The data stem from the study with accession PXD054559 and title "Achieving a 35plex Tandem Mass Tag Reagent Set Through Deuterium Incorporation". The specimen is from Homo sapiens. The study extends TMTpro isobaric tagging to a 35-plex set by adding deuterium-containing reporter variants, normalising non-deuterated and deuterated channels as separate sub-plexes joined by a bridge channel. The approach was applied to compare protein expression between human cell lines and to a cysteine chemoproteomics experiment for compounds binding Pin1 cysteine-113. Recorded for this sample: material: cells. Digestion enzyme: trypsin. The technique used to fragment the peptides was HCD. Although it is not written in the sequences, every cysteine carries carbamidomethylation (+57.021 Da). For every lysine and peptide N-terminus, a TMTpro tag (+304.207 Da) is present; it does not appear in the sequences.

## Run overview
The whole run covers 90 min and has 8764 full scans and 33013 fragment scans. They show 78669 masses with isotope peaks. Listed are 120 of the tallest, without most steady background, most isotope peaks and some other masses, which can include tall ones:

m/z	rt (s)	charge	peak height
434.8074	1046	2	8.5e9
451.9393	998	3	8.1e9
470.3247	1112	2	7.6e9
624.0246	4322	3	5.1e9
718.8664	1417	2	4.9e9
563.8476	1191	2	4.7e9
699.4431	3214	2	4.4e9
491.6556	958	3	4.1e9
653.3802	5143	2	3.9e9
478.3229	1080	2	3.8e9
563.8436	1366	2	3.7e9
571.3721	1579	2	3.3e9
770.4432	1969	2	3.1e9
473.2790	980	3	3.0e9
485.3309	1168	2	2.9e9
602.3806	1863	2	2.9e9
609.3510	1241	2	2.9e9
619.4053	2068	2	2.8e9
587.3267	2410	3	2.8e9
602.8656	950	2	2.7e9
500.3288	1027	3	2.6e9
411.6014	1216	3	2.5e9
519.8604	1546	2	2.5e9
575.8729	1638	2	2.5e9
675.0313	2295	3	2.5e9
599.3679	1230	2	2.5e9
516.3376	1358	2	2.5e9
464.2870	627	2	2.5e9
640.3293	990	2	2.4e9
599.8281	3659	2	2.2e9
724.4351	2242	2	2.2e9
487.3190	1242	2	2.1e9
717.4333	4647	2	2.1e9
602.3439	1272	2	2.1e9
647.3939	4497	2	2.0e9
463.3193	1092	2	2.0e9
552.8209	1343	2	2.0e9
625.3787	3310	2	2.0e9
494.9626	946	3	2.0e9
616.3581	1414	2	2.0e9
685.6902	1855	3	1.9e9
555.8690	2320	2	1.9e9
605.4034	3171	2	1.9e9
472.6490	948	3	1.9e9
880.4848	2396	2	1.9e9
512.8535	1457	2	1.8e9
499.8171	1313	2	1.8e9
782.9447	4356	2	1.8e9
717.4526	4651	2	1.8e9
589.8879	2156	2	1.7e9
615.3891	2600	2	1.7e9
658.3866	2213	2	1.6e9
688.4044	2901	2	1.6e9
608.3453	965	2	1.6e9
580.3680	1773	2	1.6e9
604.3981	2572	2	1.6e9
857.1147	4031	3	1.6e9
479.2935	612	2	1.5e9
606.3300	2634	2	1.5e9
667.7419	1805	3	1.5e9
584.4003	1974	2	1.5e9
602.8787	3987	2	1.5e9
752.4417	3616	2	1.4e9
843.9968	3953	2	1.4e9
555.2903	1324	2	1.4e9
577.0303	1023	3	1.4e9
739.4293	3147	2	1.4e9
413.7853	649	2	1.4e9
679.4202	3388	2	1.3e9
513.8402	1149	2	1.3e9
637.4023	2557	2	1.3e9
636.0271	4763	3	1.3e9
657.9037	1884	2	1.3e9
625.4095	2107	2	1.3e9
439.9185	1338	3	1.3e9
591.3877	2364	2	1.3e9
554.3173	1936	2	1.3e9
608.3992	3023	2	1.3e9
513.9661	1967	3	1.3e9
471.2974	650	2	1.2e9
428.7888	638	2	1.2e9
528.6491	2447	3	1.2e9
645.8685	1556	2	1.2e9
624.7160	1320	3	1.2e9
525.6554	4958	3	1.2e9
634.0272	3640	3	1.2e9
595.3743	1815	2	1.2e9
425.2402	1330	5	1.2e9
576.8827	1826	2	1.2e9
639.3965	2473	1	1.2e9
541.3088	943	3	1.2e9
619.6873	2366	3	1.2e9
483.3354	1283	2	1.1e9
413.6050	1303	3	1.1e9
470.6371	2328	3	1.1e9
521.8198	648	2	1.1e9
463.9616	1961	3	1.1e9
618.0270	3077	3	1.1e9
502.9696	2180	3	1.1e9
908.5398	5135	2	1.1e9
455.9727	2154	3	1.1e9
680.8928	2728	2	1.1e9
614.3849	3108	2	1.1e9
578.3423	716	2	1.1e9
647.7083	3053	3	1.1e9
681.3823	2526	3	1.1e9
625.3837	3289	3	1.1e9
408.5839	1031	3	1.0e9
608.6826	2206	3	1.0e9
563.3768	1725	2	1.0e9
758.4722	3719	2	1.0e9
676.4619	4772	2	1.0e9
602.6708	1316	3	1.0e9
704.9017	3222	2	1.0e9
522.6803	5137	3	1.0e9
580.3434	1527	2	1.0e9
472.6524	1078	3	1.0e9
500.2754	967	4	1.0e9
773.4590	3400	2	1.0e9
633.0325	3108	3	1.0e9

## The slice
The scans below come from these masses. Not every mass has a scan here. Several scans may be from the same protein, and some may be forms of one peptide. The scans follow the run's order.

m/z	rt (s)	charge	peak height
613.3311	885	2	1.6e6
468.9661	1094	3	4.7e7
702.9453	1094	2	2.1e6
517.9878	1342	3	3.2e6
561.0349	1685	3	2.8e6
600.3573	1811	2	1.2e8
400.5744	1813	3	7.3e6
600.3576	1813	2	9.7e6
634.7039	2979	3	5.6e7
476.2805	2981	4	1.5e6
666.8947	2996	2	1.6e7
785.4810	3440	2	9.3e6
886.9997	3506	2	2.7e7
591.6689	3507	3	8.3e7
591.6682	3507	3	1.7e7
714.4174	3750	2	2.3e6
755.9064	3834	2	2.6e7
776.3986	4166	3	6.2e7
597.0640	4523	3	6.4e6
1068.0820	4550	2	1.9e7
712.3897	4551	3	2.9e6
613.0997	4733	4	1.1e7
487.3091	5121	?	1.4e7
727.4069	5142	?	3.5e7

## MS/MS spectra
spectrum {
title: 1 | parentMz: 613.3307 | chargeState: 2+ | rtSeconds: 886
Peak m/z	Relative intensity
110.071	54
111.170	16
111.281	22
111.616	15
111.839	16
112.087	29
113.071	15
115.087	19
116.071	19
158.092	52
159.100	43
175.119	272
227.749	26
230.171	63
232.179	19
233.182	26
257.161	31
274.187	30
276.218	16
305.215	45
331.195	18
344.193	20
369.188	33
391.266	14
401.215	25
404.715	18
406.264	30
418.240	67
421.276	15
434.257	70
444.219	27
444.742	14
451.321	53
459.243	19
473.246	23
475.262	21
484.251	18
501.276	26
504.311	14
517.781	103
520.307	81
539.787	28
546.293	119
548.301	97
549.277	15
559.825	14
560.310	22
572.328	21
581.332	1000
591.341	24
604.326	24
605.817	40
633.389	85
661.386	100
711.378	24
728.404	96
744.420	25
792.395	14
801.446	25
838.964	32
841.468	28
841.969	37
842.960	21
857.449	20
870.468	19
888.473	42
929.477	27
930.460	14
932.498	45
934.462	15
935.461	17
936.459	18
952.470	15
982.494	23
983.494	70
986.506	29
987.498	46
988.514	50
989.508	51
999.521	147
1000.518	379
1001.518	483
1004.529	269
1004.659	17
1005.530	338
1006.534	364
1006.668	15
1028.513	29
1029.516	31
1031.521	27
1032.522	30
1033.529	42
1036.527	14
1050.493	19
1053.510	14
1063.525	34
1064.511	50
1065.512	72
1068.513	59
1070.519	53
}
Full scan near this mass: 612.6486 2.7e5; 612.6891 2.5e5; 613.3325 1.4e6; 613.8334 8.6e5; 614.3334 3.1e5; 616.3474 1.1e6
Peaks accounted for: 175.119 (y1+ +R), 274.187 (y2+ +V), 418.240 (y4+ +GS), 434.257 (b1+ +E), 548.301 (b2+ +N), 661.386 (b3+ +L), 952.470 (b6+ +M[+15.9949]GS), 158.092 (y1-NH3+), 257.161 (y2-NH3+), 344.193 (y3-NH3+), 401.215 (y4-NH3+), 501.276 (y5-CH4SO+), 728.404 (y7-CH4SO+), 744.420 (b4-CH4SO+), 801.446 (b5-CH4SO+), 888.473 (b6-CH4SO+), 934.462 (b6-H2O+), 1033.529 (b7-H2O+), 406.264 (a1+), 520.307 (a2+), 633.389 (a3+), 581.332 (p-CH4SO++), 604.326 (p-H2O++), 112.087 (imm R-NH3), 305.215 (intact tag), 935.461 (b6-H2O+ isotope), 936.459 (b6-H2O+ 2nd isotope)
Rank 1: ENLM[+15.9949]GSVR (very high, 99%)

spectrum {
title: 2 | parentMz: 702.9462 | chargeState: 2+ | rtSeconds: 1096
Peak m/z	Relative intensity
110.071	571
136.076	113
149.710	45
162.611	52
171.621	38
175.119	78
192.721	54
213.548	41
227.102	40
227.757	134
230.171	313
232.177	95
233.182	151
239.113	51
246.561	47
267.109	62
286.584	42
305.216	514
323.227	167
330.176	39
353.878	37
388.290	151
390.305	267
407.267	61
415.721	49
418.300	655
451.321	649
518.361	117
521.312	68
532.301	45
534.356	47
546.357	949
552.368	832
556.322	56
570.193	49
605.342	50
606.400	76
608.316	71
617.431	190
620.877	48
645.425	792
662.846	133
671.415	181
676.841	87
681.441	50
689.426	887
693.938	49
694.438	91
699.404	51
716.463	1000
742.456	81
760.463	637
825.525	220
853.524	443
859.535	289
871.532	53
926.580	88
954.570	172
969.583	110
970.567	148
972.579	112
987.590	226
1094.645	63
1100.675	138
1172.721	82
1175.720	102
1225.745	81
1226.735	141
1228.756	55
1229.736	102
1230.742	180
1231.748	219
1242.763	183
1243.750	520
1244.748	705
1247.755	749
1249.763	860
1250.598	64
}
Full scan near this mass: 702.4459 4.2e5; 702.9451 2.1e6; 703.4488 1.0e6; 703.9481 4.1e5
Peaks accounted for: 451.321 (y1+ +K), 552.368 (y2+ +T), 689.426 (y3+ +H), 760.463 (y4+ +A), 859.535 (y5+ +V), 987.590 (y6+ +Q), 418.300 (b1+ +L), 546.357 (b2+ +Q), 645.425 (b3+ +V), 716.463 (b4+ +A), 853.524 (b5+ +H), 954.570 (b6+ +T), 534.356 (y2-H2O+), 671.415 (y3-H2O+), 742.456 (y4-H2O+), 969.583 (y6-H2O+), 970.567 (y6-NH3+), 390.305 (a1+), 518.361 (a2+), 617.431 (a3+), 825.525 (a5+), 926.580 (a6+), 693.938 (p-H2O++), 694.438 (p-NH3++), 239.113 (internal HT), 110.071 (imm H), 305.216 (intact tag)
Rank 1: LQVAHTK (very high, 99%)

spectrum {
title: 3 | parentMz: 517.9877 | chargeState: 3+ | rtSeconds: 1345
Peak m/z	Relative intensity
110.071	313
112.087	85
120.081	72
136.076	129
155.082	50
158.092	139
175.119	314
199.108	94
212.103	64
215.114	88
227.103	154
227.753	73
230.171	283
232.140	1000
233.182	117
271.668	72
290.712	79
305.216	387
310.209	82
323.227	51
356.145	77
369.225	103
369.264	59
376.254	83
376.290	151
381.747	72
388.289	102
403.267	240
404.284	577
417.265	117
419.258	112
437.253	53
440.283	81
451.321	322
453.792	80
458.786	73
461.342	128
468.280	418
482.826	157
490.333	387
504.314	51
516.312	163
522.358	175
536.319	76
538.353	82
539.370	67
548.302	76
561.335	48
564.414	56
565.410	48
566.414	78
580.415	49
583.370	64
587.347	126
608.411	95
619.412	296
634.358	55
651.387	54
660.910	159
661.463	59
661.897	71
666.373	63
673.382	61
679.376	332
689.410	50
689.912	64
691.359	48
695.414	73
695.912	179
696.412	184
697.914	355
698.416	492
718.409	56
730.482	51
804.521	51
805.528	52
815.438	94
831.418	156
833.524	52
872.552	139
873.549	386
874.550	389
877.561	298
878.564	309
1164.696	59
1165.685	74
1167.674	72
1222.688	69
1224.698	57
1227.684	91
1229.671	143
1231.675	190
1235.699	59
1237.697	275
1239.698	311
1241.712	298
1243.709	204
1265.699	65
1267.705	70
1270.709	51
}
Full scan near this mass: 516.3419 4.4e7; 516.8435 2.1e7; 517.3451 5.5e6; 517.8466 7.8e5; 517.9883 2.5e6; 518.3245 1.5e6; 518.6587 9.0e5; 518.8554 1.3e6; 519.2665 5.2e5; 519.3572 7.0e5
Peaks accounted for: 175.119 (y1+ +R), 232.140 (y2+ +G), 815.438 (y7+), 369.264 (b1++ +K), 482.826 (b3++ +LN), 539.370 (b4++ +L), 660.910 (b6++ +QD), 158.092 (y1-NH3+), 215.114 (y2-NH3+), 112.087 (imm R-NH3), 305.216 (intact tag)
Rank 1: KLNLQDGR (high, 90%)

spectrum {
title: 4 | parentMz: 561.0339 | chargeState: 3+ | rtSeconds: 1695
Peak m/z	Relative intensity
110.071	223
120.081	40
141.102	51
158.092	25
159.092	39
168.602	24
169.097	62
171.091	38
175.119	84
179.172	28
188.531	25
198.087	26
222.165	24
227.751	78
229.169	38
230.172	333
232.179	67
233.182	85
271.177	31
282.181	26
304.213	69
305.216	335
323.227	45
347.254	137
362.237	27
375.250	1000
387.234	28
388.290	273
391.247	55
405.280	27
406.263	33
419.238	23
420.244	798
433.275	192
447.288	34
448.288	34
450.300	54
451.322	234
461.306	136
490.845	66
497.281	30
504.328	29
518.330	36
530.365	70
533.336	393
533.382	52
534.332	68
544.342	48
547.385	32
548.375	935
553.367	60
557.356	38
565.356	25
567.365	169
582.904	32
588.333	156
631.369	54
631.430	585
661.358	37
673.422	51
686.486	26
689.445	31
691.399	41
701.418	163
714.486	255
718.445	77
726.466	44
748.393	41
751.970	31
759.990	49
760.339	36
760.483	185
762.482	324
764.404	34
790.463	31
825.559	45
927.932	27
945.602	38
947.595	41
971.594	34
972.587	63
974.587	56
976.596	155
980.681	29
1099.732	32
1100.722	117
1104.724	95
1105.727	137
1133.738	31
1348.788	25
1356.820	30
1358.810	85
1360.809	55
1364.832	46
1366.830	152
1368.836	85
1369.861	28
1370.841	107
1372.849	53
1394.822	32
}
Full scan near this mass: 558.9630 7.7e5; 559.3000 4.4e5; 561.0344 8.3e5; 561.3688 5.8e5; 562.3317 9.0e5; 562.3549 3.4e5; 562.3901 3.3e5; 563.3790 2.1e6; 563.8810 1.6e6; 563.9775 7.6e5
Peaks accounted for: 451.322 (y1+ +K), 548.375 (y2+ +P), 980.681 (y3+ +K), 490.845 (y3++), 547.385 (y4++ +L), 582.904 (y5++ +A), 631.430 (y6++ +P), 420.244 (b1+ +D), 588.333 (b3+ +PA), 701.418 (b4+ +L), 567.365 (b5++ +K), 530.365 (y2-H2O+), 673.422 (a4+), 282.181 (internal PAL), 714.486 (internal PALK), 305.216 (intact tag)
Rank 1: DPALKPK (very high, 99%)

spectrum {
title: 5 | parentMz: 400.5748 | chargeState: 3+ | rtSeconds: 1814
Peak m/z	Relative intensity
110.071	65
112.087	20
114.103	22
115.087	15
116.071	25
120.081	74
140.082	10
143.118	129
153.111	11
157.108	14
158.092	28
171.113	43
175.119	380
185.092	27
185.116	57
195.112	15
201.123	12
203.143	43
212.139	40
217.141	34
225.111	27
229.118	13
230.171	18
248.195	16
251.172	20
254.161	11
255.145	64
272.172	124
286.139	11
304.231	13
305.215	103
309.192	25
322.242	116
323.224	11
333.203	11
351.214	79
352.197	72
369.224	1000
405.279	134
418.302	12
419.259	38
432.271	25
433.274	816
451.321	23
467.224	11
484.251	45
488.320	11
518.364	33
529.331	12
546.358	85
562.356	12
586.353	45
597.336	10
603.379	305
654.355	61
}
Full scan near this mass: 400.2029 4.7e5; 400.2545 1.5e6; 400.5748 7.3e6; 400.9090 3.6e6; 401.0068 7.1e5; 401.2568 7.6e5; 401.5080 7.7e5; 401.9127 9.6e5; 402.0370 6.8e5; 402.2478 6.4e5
Peaks accounted for: 175.119 (y1+ +R), 272.172 (y2+ +P), 369.224 (y3+ +P), 185.116 (y3++), 484.251 (y4+ +D), 597.336 (y5+ +I), 654.355 (y6+ +G), 433.274 (b1+ +Q), 546.358 (b2+ +I), 603.379 (b3+ +G), 157.108 (y1-H2O+), 158.092 (y1-NH3+), 254.161 (y2-H2O+), 255.145 (y2-NH3+), 351.214 (y3-H2O+), 352.197 (y3-NH3+), 467.224 (y4-NH3+), 529.331 (b2-NH3+), 586.353 (b3-NH3+), 405.279 (a1+), 518.364 (a2+), 143.118 (internal IG-CO), 171.113 (internal IG), 195.112 (internal PP), 201.123 (internal ID-CO), 229.118 (internal ID), 286.139 (internal GID), 112.087 (imm R-NH3), 305.215 (intact tag)
Rank 1: QIGIDPPR (very high, 99%)

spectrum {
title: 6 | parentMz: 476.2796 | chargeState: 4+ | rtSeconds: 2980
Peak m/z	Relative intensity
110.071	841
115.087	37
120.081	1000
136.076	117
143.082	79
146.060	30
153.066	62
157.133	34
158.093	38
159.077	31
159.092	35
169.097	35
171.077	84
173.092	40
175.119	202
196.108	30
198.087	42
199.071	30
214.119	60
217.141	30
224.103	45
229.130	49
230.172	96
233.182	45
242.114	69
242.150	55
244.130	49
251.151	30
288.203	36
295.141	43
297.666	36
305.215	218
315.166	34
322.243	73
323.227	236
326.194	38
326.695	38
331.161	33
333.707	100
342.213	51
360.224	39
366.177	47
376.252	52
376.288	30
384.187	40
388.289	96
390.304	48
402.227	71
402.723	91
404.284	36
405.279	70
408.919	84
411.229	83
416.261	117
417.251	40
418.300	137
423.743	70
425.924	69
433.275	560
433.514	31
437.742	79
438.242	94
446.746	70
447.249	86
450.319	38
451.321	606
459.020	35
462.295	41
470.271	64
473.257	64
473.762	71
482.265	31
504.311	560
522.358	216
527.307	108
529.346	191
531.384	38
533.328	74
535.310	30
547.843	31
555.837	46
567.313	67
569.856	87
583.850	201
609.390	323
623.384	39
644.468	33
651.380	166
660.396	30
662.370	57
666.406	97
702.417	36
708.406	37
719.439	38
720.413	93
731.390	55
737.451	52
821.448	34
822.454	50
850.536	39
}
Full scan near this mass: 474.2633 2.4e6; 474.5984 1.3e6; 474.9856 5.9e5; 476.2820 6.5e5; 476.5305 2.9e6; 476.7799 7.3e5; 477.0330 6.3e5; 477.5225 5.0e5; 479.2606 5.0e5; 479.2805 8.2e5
Peaks accounted for: 451.321 (y1+ +K), 522.358 (y2+ +A), 609.390 (y3+ +S), 737.451 (y4+ +Q), 850.536 (y5+ +L), 433.275 (b1+ +Q), 504.311 (b2+ +A), 651.380 (b3+ +F), 719.439 (y4-H2O+), 360.224 (y4-H2O++), 821.448 (b5-H2O+), 405.279 (a1+), 623.384 (a3+), 214.119 (internal AAA), 244.130 (internal TAA), 315.166 (internal TAAA), 331.161 (internal STAA), 120.081 (imm F), 305.215 (intact tag)
Rank 1: QAFSTAAALQSAK (very high, 99%)

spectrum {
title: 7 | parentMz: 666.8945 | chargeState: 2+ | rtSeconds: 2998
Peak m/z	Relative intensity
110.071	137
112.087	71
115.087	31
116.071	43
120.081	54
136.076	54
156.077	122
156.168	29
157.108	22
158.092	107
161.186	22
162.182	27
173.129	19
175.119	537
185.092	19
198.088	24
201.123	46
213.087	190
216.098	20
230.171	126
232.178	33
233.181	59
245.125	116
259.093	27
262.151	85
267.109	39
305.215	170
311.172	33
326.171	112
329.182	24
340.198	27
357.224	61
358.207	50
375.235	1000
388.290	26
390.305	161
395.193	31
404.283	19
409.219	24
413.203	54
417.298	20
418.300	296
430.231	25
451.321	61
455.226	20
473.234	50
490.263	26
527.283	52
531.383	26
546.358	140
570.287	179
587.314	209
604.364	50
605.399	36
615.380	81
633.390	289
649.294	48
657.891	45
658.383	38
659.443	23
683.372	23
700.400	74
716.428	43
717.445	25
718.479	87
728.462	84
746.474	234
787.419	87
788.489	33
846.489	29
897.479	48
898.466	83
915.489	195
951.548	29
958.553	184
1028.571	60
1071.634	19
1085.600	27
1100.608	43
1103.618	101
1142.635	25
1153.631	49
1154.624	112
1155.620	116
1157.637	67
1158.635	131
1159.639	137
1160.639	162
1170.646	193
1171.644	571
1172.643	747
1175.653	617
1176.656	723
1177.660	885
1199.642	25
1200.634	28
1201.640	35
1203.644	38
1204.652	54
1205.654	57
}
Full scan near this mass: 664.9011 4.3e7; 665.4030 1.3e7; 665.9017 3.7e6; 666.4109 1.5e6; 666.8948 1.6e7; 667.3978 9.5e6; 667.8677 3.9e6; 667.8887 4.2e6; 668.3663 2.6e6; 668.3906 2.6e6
Peaks accounted for: 175.119 (y1+ +R), 262.151 (y2+ +S), 375.235 (y3+ +L), 490.263 (y4+ +D), 587.314 (y5+ +P), 700.400 (y6+ +L), 915.489 (y8+ +QS), 418.300 (b1+ +I), 546.358 (b2+ +Q), 633.390 (b3+ +S), 746.474 (b4+ +L), 958.553 (b6+ +PD), 1071.634 (b7+ +L), 157.108 (y1-H2O+), 158.092 (y1-NH3+), 245.125 (y2-NH3+), 357.224 (y3-H2O+), 358.207 (y3-NH3+), 473.234 (y4-NH3+), 570.287 (y5-NH3+), 683.372 (y6-NH3+), 897.479 (y8-H2O+), 898.466 (y8-NH3+), 615.380 (b3-H2O+), 728.462 (b4-H2O+), 390.305 (a1+), 605.399 (a3+), 718.479 (a4+), 657.891 (p-H2O++), 658.383 (p-NH3++), 311.172 (internal QSL-H2O), 326.171 (internal LPD), 329.182 (internal QSL), 413.203 (internal SLPD), 112.087 (imm R-NH3), 305.215 (intact tag)
Rank 1: IQSLPDLSR (very high, 99%)

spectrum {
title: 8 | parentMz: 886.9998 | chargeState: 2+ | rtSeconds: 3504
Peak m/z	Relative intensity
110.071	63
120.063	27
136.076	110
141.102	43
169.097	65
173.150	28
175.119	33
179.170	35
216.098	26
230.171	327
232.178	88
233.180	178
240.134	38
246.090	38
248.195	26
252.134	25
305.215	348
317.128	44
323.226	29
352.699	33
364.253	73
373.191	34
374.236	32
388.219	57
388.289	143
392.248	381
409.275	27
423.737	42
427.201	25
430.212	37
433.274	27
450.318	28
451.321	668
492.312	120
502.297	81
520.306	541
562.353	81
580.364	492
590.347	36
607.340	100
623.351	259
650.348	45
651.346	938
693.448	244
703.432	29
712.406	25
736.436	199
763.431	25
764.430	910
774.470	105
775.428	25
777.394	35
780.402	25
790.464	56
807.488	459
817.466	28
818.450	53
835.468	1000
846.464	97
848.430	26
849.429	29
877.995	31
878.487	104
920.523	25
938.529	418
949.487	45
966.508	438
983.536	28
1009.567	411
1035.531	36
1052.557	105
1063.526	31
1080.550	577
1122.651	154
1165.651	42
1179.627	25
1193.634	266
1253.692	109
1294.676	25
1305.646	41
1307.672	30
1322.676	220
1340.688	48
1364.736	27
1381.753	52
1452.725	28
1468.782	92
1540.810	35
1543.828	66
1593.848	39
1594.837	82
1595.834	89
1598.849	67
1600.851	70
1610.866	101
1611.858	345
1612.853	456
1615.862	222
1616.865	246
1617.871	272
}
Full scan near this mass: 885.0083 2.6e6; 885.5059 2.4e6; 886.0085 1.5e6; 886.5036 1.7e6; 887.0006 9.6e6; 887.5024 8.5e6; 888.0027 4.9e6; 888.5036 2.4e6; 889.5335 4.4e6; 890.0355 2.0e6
Peaks accounted for: 451.321 (y1+ +K), 580.364 (y2+ +E), 693.448 (y3+ +I), 807.488 (y4+ +N), 938.529 (y5+ +M), 1009.567 (y6+ +A), 1122.651 (y7+ +L), 1253.692 (y8+ +M), 1381.753 (y9+ +Q), 392.248 (b1+ +S), 520.306 (b2+ +Q), 651.346 (b3+ +M), 764.430 (b4+ +L), 835.468 (b5+ +A), 966.508 (b6+ +M), 1080.550 (b7+ +N), 1193.634 (b8+ +I), 1322.676 (b9+ +E), 562.353 (y2-H2O+), 790.464 (y4-NH3+), 920.523 (y5-H2O+), 1364.736 (y9-NH3+), 502.297 (b2-H2O+), 949.487 (b6-NH3+), 1063.526 (b7-NH3+), 1305.646 (b9-NH3+), 364.253 (a1+), 492.312 (a2+), 623.351 (a3+), 736.436 (a4+), 1052.557 (a7+), 1294.676 (a9+), 877.995 (p-H2O++), 878.487 (p-NH3++), 246.090 (internal MN), 317.128 (internal AMN), 373.191 (internal QML), 430.212 (internal LAMN), 305.215 (intact tag)
Rank 1: SQMLAMNIEK (very high, 99%)

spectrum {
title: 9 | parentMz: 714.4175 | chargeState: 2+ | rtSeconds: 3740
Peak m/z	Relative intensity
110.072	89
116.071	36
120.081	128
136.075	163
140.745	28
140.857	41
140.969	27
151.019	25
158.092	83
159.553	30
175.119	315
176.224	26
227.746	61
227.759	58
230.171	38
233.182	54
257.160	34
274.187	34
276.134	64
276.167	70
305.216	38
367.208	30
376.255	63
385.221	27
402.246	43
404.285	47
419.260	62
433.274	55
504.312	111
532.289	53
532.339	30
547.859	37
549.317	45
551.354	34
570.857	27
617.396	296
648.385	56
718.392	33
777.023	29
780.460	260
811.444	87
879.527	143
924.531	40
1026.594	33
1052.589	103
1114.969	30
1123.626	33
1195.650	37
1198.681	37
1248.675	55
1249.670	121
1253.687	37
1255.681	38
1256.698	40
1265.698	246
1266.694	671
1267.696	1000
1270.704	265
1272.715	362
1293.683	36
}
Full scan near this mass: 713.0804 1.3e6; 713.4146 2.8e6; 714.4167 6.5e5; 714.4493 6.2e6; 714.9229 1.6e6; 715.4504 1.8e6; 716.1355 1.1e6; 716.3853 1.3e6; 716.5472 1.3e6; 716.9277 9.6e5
Peaks accounted for: 175.119 (y1+ +R), 274.187 (y2+ +V), 402.246 (y3+ +Q), 549.317 (y4+ +F), 648.385 (y5+ +V), 811.444 (y6+ +Y), 924.531 (y7+ +I), 1052.589 (y9+ +GA), 376.255 (b1+ +A), 433.274 (b2+ +G), 504.312 (b3+ +A), 617.396 (b4+ +I), 780.460 (b5+ +Y), 879.527 (b6+ +V), 1026.594 (b7+ +F), 158.092 (y1-NH3+), 257.160 (y2-NH3+), 385.221 (y3-NH3+), 532.289 (y4-NH3+), 120.081 (imm F), 136.075 (imm Y), 305.216 (intact tag)
Rank 1: AGAIYVFQVR (high, 90%)

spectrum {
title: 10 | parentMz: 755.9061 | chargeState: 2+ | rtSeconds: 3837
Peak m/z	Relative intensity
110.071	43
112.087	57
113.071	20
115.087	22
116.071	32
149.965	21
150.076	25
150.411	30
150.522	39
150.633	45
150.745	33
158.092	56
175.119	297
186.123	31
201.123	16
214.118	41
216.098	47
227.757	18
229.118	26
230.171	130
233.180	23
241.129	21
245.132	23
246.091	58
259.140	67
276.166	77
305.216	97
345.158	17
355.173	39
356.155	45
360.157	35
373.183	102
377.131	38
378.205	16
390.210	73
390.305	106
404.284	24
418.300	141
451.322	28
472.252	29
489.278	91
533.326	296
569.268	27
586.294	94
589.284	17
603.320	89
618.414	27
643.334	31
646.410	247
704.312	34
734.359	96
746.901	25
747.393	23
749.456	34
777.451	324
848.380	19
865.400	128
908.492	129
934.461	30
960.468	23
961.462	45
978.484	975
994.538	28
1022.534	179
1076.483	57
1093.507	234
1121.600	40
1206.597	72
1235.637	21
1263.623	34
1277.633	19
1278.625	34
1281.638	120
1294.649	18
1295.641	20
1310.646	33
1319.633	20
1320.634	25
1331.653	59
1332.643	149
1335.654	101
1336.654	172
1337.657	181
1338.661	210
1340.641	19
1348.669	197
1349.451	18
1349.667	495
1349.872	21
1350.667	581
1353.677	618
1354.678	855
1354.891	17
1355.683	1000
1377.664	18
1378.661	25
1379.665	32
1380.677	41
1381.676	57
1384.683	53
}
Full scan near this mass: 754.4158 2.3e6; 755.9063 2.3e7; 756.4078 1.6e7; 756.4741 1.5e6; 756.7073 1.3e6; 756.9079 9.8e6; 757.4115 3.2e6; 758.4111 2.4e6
Peaks accounted for: 175.119 (y1+ +R), 276.166 (y2+ +T), 390.210 (y3+ +N), 489.278 (y4+ +V), 603.320 (y5+ +N), 734.359 (y6+ +M), 865.400 (y7+ +M), 978.484 (y8+ +L), 1093.507 (y9+ +D), 418.300 (b1+ +L), 533.326 (b2+ +D), 646.410 (b3+ +L), 777.451 (b4+ +M), 908.492 (b5+ +M), 1022.534 (b6+ +N), 1121.600 (b7+ +V), 1235.637 (b8+ +N), 158.092 (y1-NH3+), 259.140 (y2-NH3+), 373.183 (y3-NH3+), 472.252 (y4-NH3+), 586.294 (y5-NH3+), 848.380 (y7-NH3+), 960.468 (y8-H2O+), 961.462 (y8-NH3+), 1076.483 (y9-NH3+), 390.305 (a1+), 618.414 (a3+), 749.456 (a4+), 994.538 (a6+), 746.901 (p-H2O++), 747.393 (p-NH3++), 345.158 (internal MNV), 360.157 (internal DLM), 377.131 (internal MMN), 112.087 (imm R-NH3), 305.216 (intact tag)
Rank 1: LDLMMNVNTR (very high, 99%)

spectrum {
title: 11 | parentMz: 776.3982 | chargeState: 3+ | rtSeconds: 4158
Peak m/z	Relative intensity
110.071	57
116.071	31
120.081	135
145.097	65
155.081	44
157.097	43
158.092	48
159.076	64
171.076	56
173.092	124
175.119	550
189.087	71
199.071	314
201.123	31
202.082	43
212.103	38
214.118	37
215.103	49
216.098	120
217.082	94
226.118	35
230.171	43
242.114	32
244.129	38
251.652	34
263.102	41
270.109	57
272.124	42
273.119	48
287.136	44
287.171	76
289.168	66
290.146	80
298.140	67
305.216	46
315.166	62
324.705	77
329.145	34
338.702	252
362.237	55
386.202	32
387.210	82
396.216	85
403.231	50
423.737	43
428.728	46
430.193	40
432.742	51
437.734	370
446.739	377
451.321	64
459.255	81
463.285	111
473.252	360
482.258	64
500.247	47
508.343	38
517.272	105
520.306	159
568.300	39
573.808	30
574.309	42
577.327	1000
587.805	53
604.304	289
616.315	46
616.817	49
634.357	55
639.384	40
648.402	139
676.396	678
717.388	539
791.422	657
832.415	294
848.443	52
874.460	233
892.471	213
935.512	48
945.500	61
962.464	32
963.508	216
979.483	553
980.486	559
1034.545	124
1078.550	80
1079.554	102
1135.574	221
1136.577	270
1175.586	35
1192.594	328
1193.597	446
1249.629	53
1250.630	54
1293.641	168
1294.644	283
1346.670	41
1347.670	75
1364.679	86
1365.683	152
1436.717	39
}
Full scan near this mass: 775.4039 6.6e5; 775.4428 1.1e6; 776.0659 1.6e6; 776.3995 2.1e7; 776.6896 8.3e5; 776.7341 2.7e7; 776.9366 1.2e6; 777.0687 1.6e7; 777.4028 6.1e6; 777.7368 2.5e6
Peaks accounted for: 175.119 (y1+ +R), 290.146 (y2+ +D), 403.231 (y3+ +L), 517.272 (y4+ +N), 604.304 (y5+ +S), 717.388 (y6+ +I), 832.415 (y7+ +D), 979.483 (y8+ +F), 1078.550 (y9+ +V), 1293.641 (y12+ +TGG), 1364.679 (y13+ +A), 362.237 (b1+ +G), 463.285 (b2+ +T), 520.306 (b3+ +G), 577.327 (b4+ +G), 676.396 (b5+ +V), 791.422 (b6+ +D), 892.471 (b7+ +T), 963.508 (b8+ +A), 1034.545 (b9+ +A), 1249.629 (b12+ +TGG), 158.092 (y1-NH3+), 273.119 (y2-NH3+), 386.202 (y3-NH3+), 500.247 (y4-NH3+), 962.464 (y8-NH3+), 1346.670 (y13-H2O+), 874.460 (b7-H2O+), 945.500 (b8-H2O+), 648.402 (a5+), 935.512 (a8+), 145.097 (internal TA-CO), 155.081 (internal TA-H2O), 157.097 (internal GV), 159.076 (internal TG), 173.092 (internal TA), 189.087 (internal DT-CO), 199.071 (internal DT-H2O), 201.123 (internal IS), 202.082 (internal SN), 214.118 (internal GGV), 215.103 (internal VD), 216.098 (internal TGG), 217.082 (internal DT), 226.118 (internal TAA-H2O), 244.129 (internal TAA), 263.102 (internal FD), 272.124 (internal GVD), 287.136 (internal ATGG), 315.166 (internal ISN), 329.145 (internal GGVD), 430.193 (internal DISN), 120.081 (imm F), 305.216 (intact tag), 980.486 (y8+ isotope), 1079.554 (y9+ isotope), 1250.630 (b12+ isotope)
Rank 1: GTGGVDTAATGGVFDISNLDR (very high, 99%)

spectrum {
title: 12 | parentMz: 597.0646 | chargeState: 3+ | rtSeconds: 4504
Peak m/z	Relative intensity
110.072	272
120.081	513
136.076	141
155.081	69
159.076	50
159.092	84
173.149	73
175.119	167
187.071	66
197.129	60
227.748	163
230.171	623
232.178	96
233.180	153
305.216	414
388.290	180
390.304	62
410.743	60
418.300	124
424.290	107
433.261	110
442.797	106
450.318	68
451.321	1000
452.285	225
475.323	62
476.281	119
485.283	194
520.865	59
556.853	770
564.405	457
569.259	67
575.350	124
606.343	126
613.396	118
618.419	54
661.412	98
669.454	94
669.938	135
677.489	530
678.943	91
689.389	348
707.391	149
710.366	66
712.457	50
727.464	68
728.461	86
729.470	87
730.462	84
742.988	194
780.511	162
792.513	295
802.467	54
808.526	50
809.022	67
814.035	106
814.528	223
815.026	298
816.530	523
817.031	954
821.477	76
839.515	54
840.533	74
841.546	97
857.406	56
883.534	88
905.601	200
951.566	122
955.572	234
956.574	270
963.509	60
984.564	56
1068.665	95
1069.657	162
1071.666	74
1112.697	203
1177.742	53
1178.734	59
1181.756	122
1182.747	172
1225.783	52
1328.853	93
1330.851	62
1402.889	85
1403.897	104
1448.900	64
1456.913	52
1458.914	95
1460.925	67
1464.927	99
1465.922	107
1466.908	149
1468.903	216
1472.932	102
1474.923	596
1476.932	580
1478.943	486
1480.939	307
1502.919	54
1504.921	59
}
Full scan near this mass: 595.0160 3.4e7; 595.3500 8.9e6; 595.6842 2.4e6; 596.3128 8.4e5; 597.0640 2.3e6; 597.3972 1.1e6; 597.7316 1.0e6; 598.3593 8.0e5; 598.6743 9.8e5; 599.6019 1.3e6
Peaks accounted for: 451.321 (y1+ +K), 564.405 (y2+ +L), 677.489 (y3+ +I), 792.513 (y4+ +D), 905.601 (y5+ +L), 669.454 (y6++ +K), 452.285 (b1+ +F), 442.797 (b2++ +K), 1112.697 (b4+ +LD), 556.853 (b4++), 1225.783 (b5+ +I), 613.396 (b5++), 669.938 (b6++ +L), 424.290 (a1+), 120.081 (imm F), 305.216 (intact tag)
Rank 1: FKLDILK (very high, 99%)

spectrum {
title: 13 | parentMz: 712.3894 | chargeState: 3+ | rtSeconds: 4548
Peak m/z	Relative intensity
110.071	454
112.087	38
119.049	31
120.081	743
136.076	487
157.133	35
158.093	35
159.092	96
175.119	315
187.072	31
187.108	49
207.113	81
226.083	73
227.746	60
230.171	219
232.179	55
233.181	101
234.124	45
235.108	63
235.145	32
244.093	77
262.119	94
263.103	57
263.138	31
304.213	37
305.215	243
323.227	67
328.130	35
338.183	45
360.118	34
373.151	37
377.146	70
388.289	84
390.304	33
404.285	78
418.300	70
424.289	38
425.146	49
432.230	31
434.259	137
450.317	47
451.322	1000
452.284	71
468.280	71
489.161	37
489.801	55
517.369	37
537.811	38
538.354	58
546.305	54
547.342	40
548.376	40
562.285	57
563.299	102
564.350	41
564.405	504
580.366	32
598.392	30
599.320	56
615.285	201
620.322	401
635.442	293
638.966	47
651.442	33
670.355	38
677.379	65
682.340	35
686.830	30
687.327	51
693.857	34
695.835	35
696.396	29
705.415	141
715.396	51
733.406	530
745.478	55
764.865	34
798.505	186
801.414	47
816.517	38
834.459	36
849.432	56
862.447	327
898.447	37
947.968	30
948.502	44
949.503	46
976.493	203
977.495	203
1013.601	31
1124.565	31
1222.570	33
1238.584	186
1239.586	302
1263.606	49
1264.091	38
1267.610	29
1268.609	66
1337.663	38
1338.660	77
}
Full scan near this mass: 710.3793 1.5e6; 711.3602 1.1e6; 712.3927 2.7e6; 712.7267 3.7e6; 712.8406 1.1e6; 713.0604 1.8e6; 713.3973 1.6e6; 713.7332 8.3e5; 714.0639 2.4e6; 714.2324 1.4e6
Peaks accounted for: 451.322 (y1+ +K), 564.405 (y2+ +I), 635.442 (y3+ +A), 798.505 (y4+ +Y), 434.259 (b1+ +E), 563.299 (b2+ +E), 620.322 (b3+ +G), 733.406 (b4+ +I), 862.447 (b5+ +E), 976.493 (b6+ +N), 1238.584 (b8+ +FD), 1337.663 (b9+ +V), 715.396 (b4-H2O+), 705.415 (a4+), 834.459 (a5+), 948.502 (a6+), 187.072 (internal EG), 207.113 (internal YA-CO), 226.083 (internal EN-H2O), 234.124 (internal NF-CO), 235.108 (internal YA), 235.145 (internal VY-CO), 244.093 (internal EN), 262.119 (internal NF), 263.103 (internal FD), 263.138 (internal VY), 377.146 (internal NFD), 120.081 (imm F), 136.076 (imm Y), 305.215 (intact tag), 949.503 (a6+ isotope), 977.495 (b6+ isotope)
Rank 1: EEGIENFDVYAIK (very high, 99%)

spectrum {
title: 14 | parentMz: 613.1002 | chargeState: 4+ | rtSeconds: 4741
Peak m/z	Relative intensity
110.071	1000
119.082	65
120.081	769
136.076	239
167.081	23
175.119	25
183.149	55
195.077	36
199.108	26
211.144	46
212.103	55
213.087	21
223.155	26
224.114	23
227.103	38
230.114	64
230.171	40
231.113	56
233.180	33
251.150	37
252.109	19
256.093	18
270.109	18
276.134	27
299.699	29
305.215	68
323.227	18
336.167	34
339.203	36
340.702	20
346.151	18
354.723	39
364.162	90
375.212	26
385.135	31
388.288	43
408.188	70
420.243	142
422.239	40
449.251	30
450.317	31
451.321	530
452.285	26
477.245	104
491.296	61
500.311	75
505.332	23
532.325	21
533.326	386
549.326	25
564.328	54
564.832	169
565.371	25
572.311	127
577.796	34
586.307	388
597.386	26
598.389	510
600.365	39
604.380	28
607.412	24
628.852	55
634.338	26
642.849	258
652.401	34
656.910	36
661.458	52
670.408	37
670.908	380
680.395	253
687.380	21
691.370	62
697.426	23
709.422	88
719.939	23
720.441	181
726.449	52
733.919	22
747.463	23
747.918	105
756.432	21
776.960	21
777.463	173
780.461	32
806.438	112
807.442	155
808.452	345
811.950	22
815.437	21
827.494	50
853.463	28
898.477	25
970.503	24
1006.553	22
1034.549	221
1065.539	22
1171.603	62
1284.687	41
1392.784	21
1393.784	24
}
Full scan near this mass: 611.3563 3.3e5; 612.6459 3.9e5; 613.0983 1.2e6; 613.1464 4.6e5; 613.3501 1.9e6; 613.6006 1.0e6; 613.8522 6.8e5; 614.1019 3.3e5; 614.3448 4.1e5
Peaks accounted for: 451.321 (y1+ +K), 598.389 (y2+ +F), 299.699 (y2++), 726.449 (y3+ +Q), 827.494 (y4+ +T), 420.243 (b1+ +D), 533.326 (b2+ +L), 680.395 (b3+ +F), 808.452 (b4+ +Q), 1034.549 (b6+ +PE), 1171.603 (b7+ +H), 586.307 (b7++), 1284.687 (b8+ +L), 642.849 (b8++), 691.370 (b9++ +P), 747.918 (b10++ +L), 811.950 (b11++ +Q), 709.422 (y3-NH3+), 577.796 (b7-NH3++), 634.338 (b8-NH3++), 853.463 (b12-H2O++), 505.332 (a2+), 652.401 (a3+), 780.461 (a4+), 1006.553 (a6+), 183.149 (internal LP-CO), 199.108 (internal PE-CO), 211.144 (internal LP), 212.103 (internal QT-H2O), 223.155 (internal HL-CO), 227.103 (internal PE), 230.114 (internal QT), 251.150 (internal HL), 276.134 (internal FQ), 339.203 (internal PLQ), 346.151 (internal PEH-H2O), 364.162 (internal PEH), 452.285 (internal LPLQ), 477.245 (internal PEHL), 687.380 (internal PEHLPL), 110.071 (imm H), 120.081 (imm F), 305.215 (intact tag)
Rank 1: DLFQPEHLPLQTQFK (very high, 99%)

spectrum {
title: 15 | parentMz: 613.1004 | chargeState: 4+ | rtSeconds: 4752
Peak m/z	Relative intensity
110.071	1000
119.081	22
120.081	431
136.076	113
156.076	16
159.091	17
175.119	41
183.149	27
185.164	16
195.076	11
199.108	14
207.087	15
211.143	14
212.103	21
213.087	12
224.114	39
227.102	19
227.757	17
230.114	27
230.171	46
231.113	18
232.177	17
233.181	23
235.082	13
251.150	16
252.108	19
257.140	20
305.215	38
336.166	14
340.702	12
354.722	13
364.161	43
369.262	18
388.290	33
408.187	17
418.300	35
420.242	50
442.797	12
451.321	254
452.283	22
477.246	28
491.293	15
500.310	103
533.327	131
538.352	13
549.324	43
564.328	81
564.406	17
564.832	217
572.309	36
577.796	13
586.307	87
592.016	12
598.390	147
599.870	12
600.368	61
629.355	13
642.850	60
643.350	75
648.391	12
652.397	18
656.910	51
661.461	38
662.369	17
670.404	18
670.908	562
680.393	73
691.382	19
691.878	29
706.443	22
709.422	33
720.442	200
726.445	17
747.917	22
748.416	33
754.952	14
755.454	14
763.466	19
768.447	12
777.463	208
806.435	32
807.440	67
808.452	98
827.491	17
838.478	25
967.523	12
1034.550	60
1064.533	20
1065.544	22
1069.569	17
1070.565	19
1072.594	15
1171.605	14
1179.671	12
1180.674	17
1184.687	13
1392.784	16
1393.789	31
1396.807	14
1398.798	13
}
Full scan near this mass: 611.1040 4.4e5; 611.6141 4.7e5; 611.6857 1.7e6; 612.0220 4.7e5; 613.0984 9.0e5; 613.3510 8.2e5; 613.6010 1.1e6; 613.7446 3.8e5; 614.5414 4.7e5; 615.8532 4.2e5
The same precursor as scan 14 and at about the same time. Shared peaks include that scan's b7++, b8++, b9++, b10++, y1+, y2+, y3+ and y4+.
Peaks accounted for: 451.321 (y1+ +K), 598.390 (y2+ +F), 726.445 (y3+ +Q), 827.491 (y4+ +T), 420.242 (b1+ +D), 533.327 (b2+ +L), 680.393 (b3+ +F), 808.452 (b4+ +Q), 1034.550 (b6+ +PE), 1171.605 (b7+ +H), 586.307 (b7++), 642.850 (b8++ +L), 691.382 (b9++ +P), 747.917 (b10++ +L), 709.422 (y3-NH3+), 1398.798 (y9-NH3+), 577.796 (b7-NH3++), 652.397 (a3+), 183.149 (internal LP-CO), 199.108 (internal PE-CO), 211.143 (internal LP), 212.103 (internal QT-H2O), 227.102 (internal PE), 230.114 (internal QT), 251.150 (internal HL), 364.161 (internal PEH), 452.283 (internal LPLQ), 477.246 (internal PEHL), 110.071 (imm H), 120.081 (imm F), 305.215 (intact tag), 643.350 (b8++ isotope), 691.878 (b9++ isotope), 748.416 (b10++ isotope)
Rank 1: DLFQPEHLPLQTQFK (very high, 99%)

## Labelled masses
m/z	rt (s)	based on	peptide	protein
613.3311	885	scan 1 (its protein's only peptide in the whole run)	ENLM[+15.9949]GSVR	GOSR1 (rests on one peptide)
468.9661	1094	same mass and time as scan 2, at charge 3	LQVAHTK	TBC1D4
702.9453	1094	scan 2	LQVAHTK	TBC1D4
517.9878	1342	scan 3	KLNLQDGR	TBC1D4
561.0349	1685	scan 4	DPALKPK	ALKBH5
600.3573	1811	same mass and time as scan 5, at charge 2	QIGIDPPR	PSMC4
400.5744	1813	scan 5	QIGIDPPR	PSMC4
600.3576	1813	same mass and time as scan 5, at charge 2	QIGIDPPR	PSMC4
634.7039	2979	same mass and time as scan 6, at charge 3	QAFSTAAALQSAK	TBC1D4
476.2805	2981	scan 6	QAFSTAAALQSAK	TBC1D4
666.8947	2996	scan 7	IQSLPDLSR	RPRD1A
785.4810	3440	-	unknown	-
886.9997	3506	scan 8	SQMLAMNIEK	EIF3E
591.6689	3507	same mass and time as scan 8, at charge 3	SQMLAMNIEK	EIF3E
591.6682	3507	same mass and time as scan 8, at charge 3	SQMLAMNIEK	EIF3E
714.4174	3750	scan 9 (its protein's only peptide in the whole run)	AGAIYVFQVR	EPHB2 (rests on one peptide)
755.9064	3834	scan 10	LDLMMNVNTR	HSDL2
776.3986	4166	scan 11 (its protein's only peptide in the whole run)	GTGGVDTAATGGVFDISNLDR	CKMT1A (rests on one peptide)
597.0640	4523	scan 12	FKLDILK	TBC1D4
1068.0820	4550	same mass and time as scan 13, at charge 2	EEGIENFDVYAIK	HSDL2
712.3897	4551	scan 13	EEGIENFDVYAIK	HSDL2
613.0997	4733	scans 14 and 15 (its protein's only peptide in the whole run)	DLFQPEHLPLQTQFK	NECTIN3 (rests on one peptide)
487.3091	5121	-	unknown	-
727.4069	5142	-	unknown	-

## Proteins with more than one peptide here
- Scans 2, 3, 6 and 12: 4 peptides of TBC1 domain family member 4 (TBC1D4, O60343). These scans cover residues 435-447, 554-560, 653-660 and 1220-1226 of its 1298 residues.
- Scans 10 and 13: 2 peptides of Hydroxysteroid dehydrogenase-like protein 2 (HSDL2, Q6YN16). These scans cover residues 118-127 and 251-263 of its 418 residues.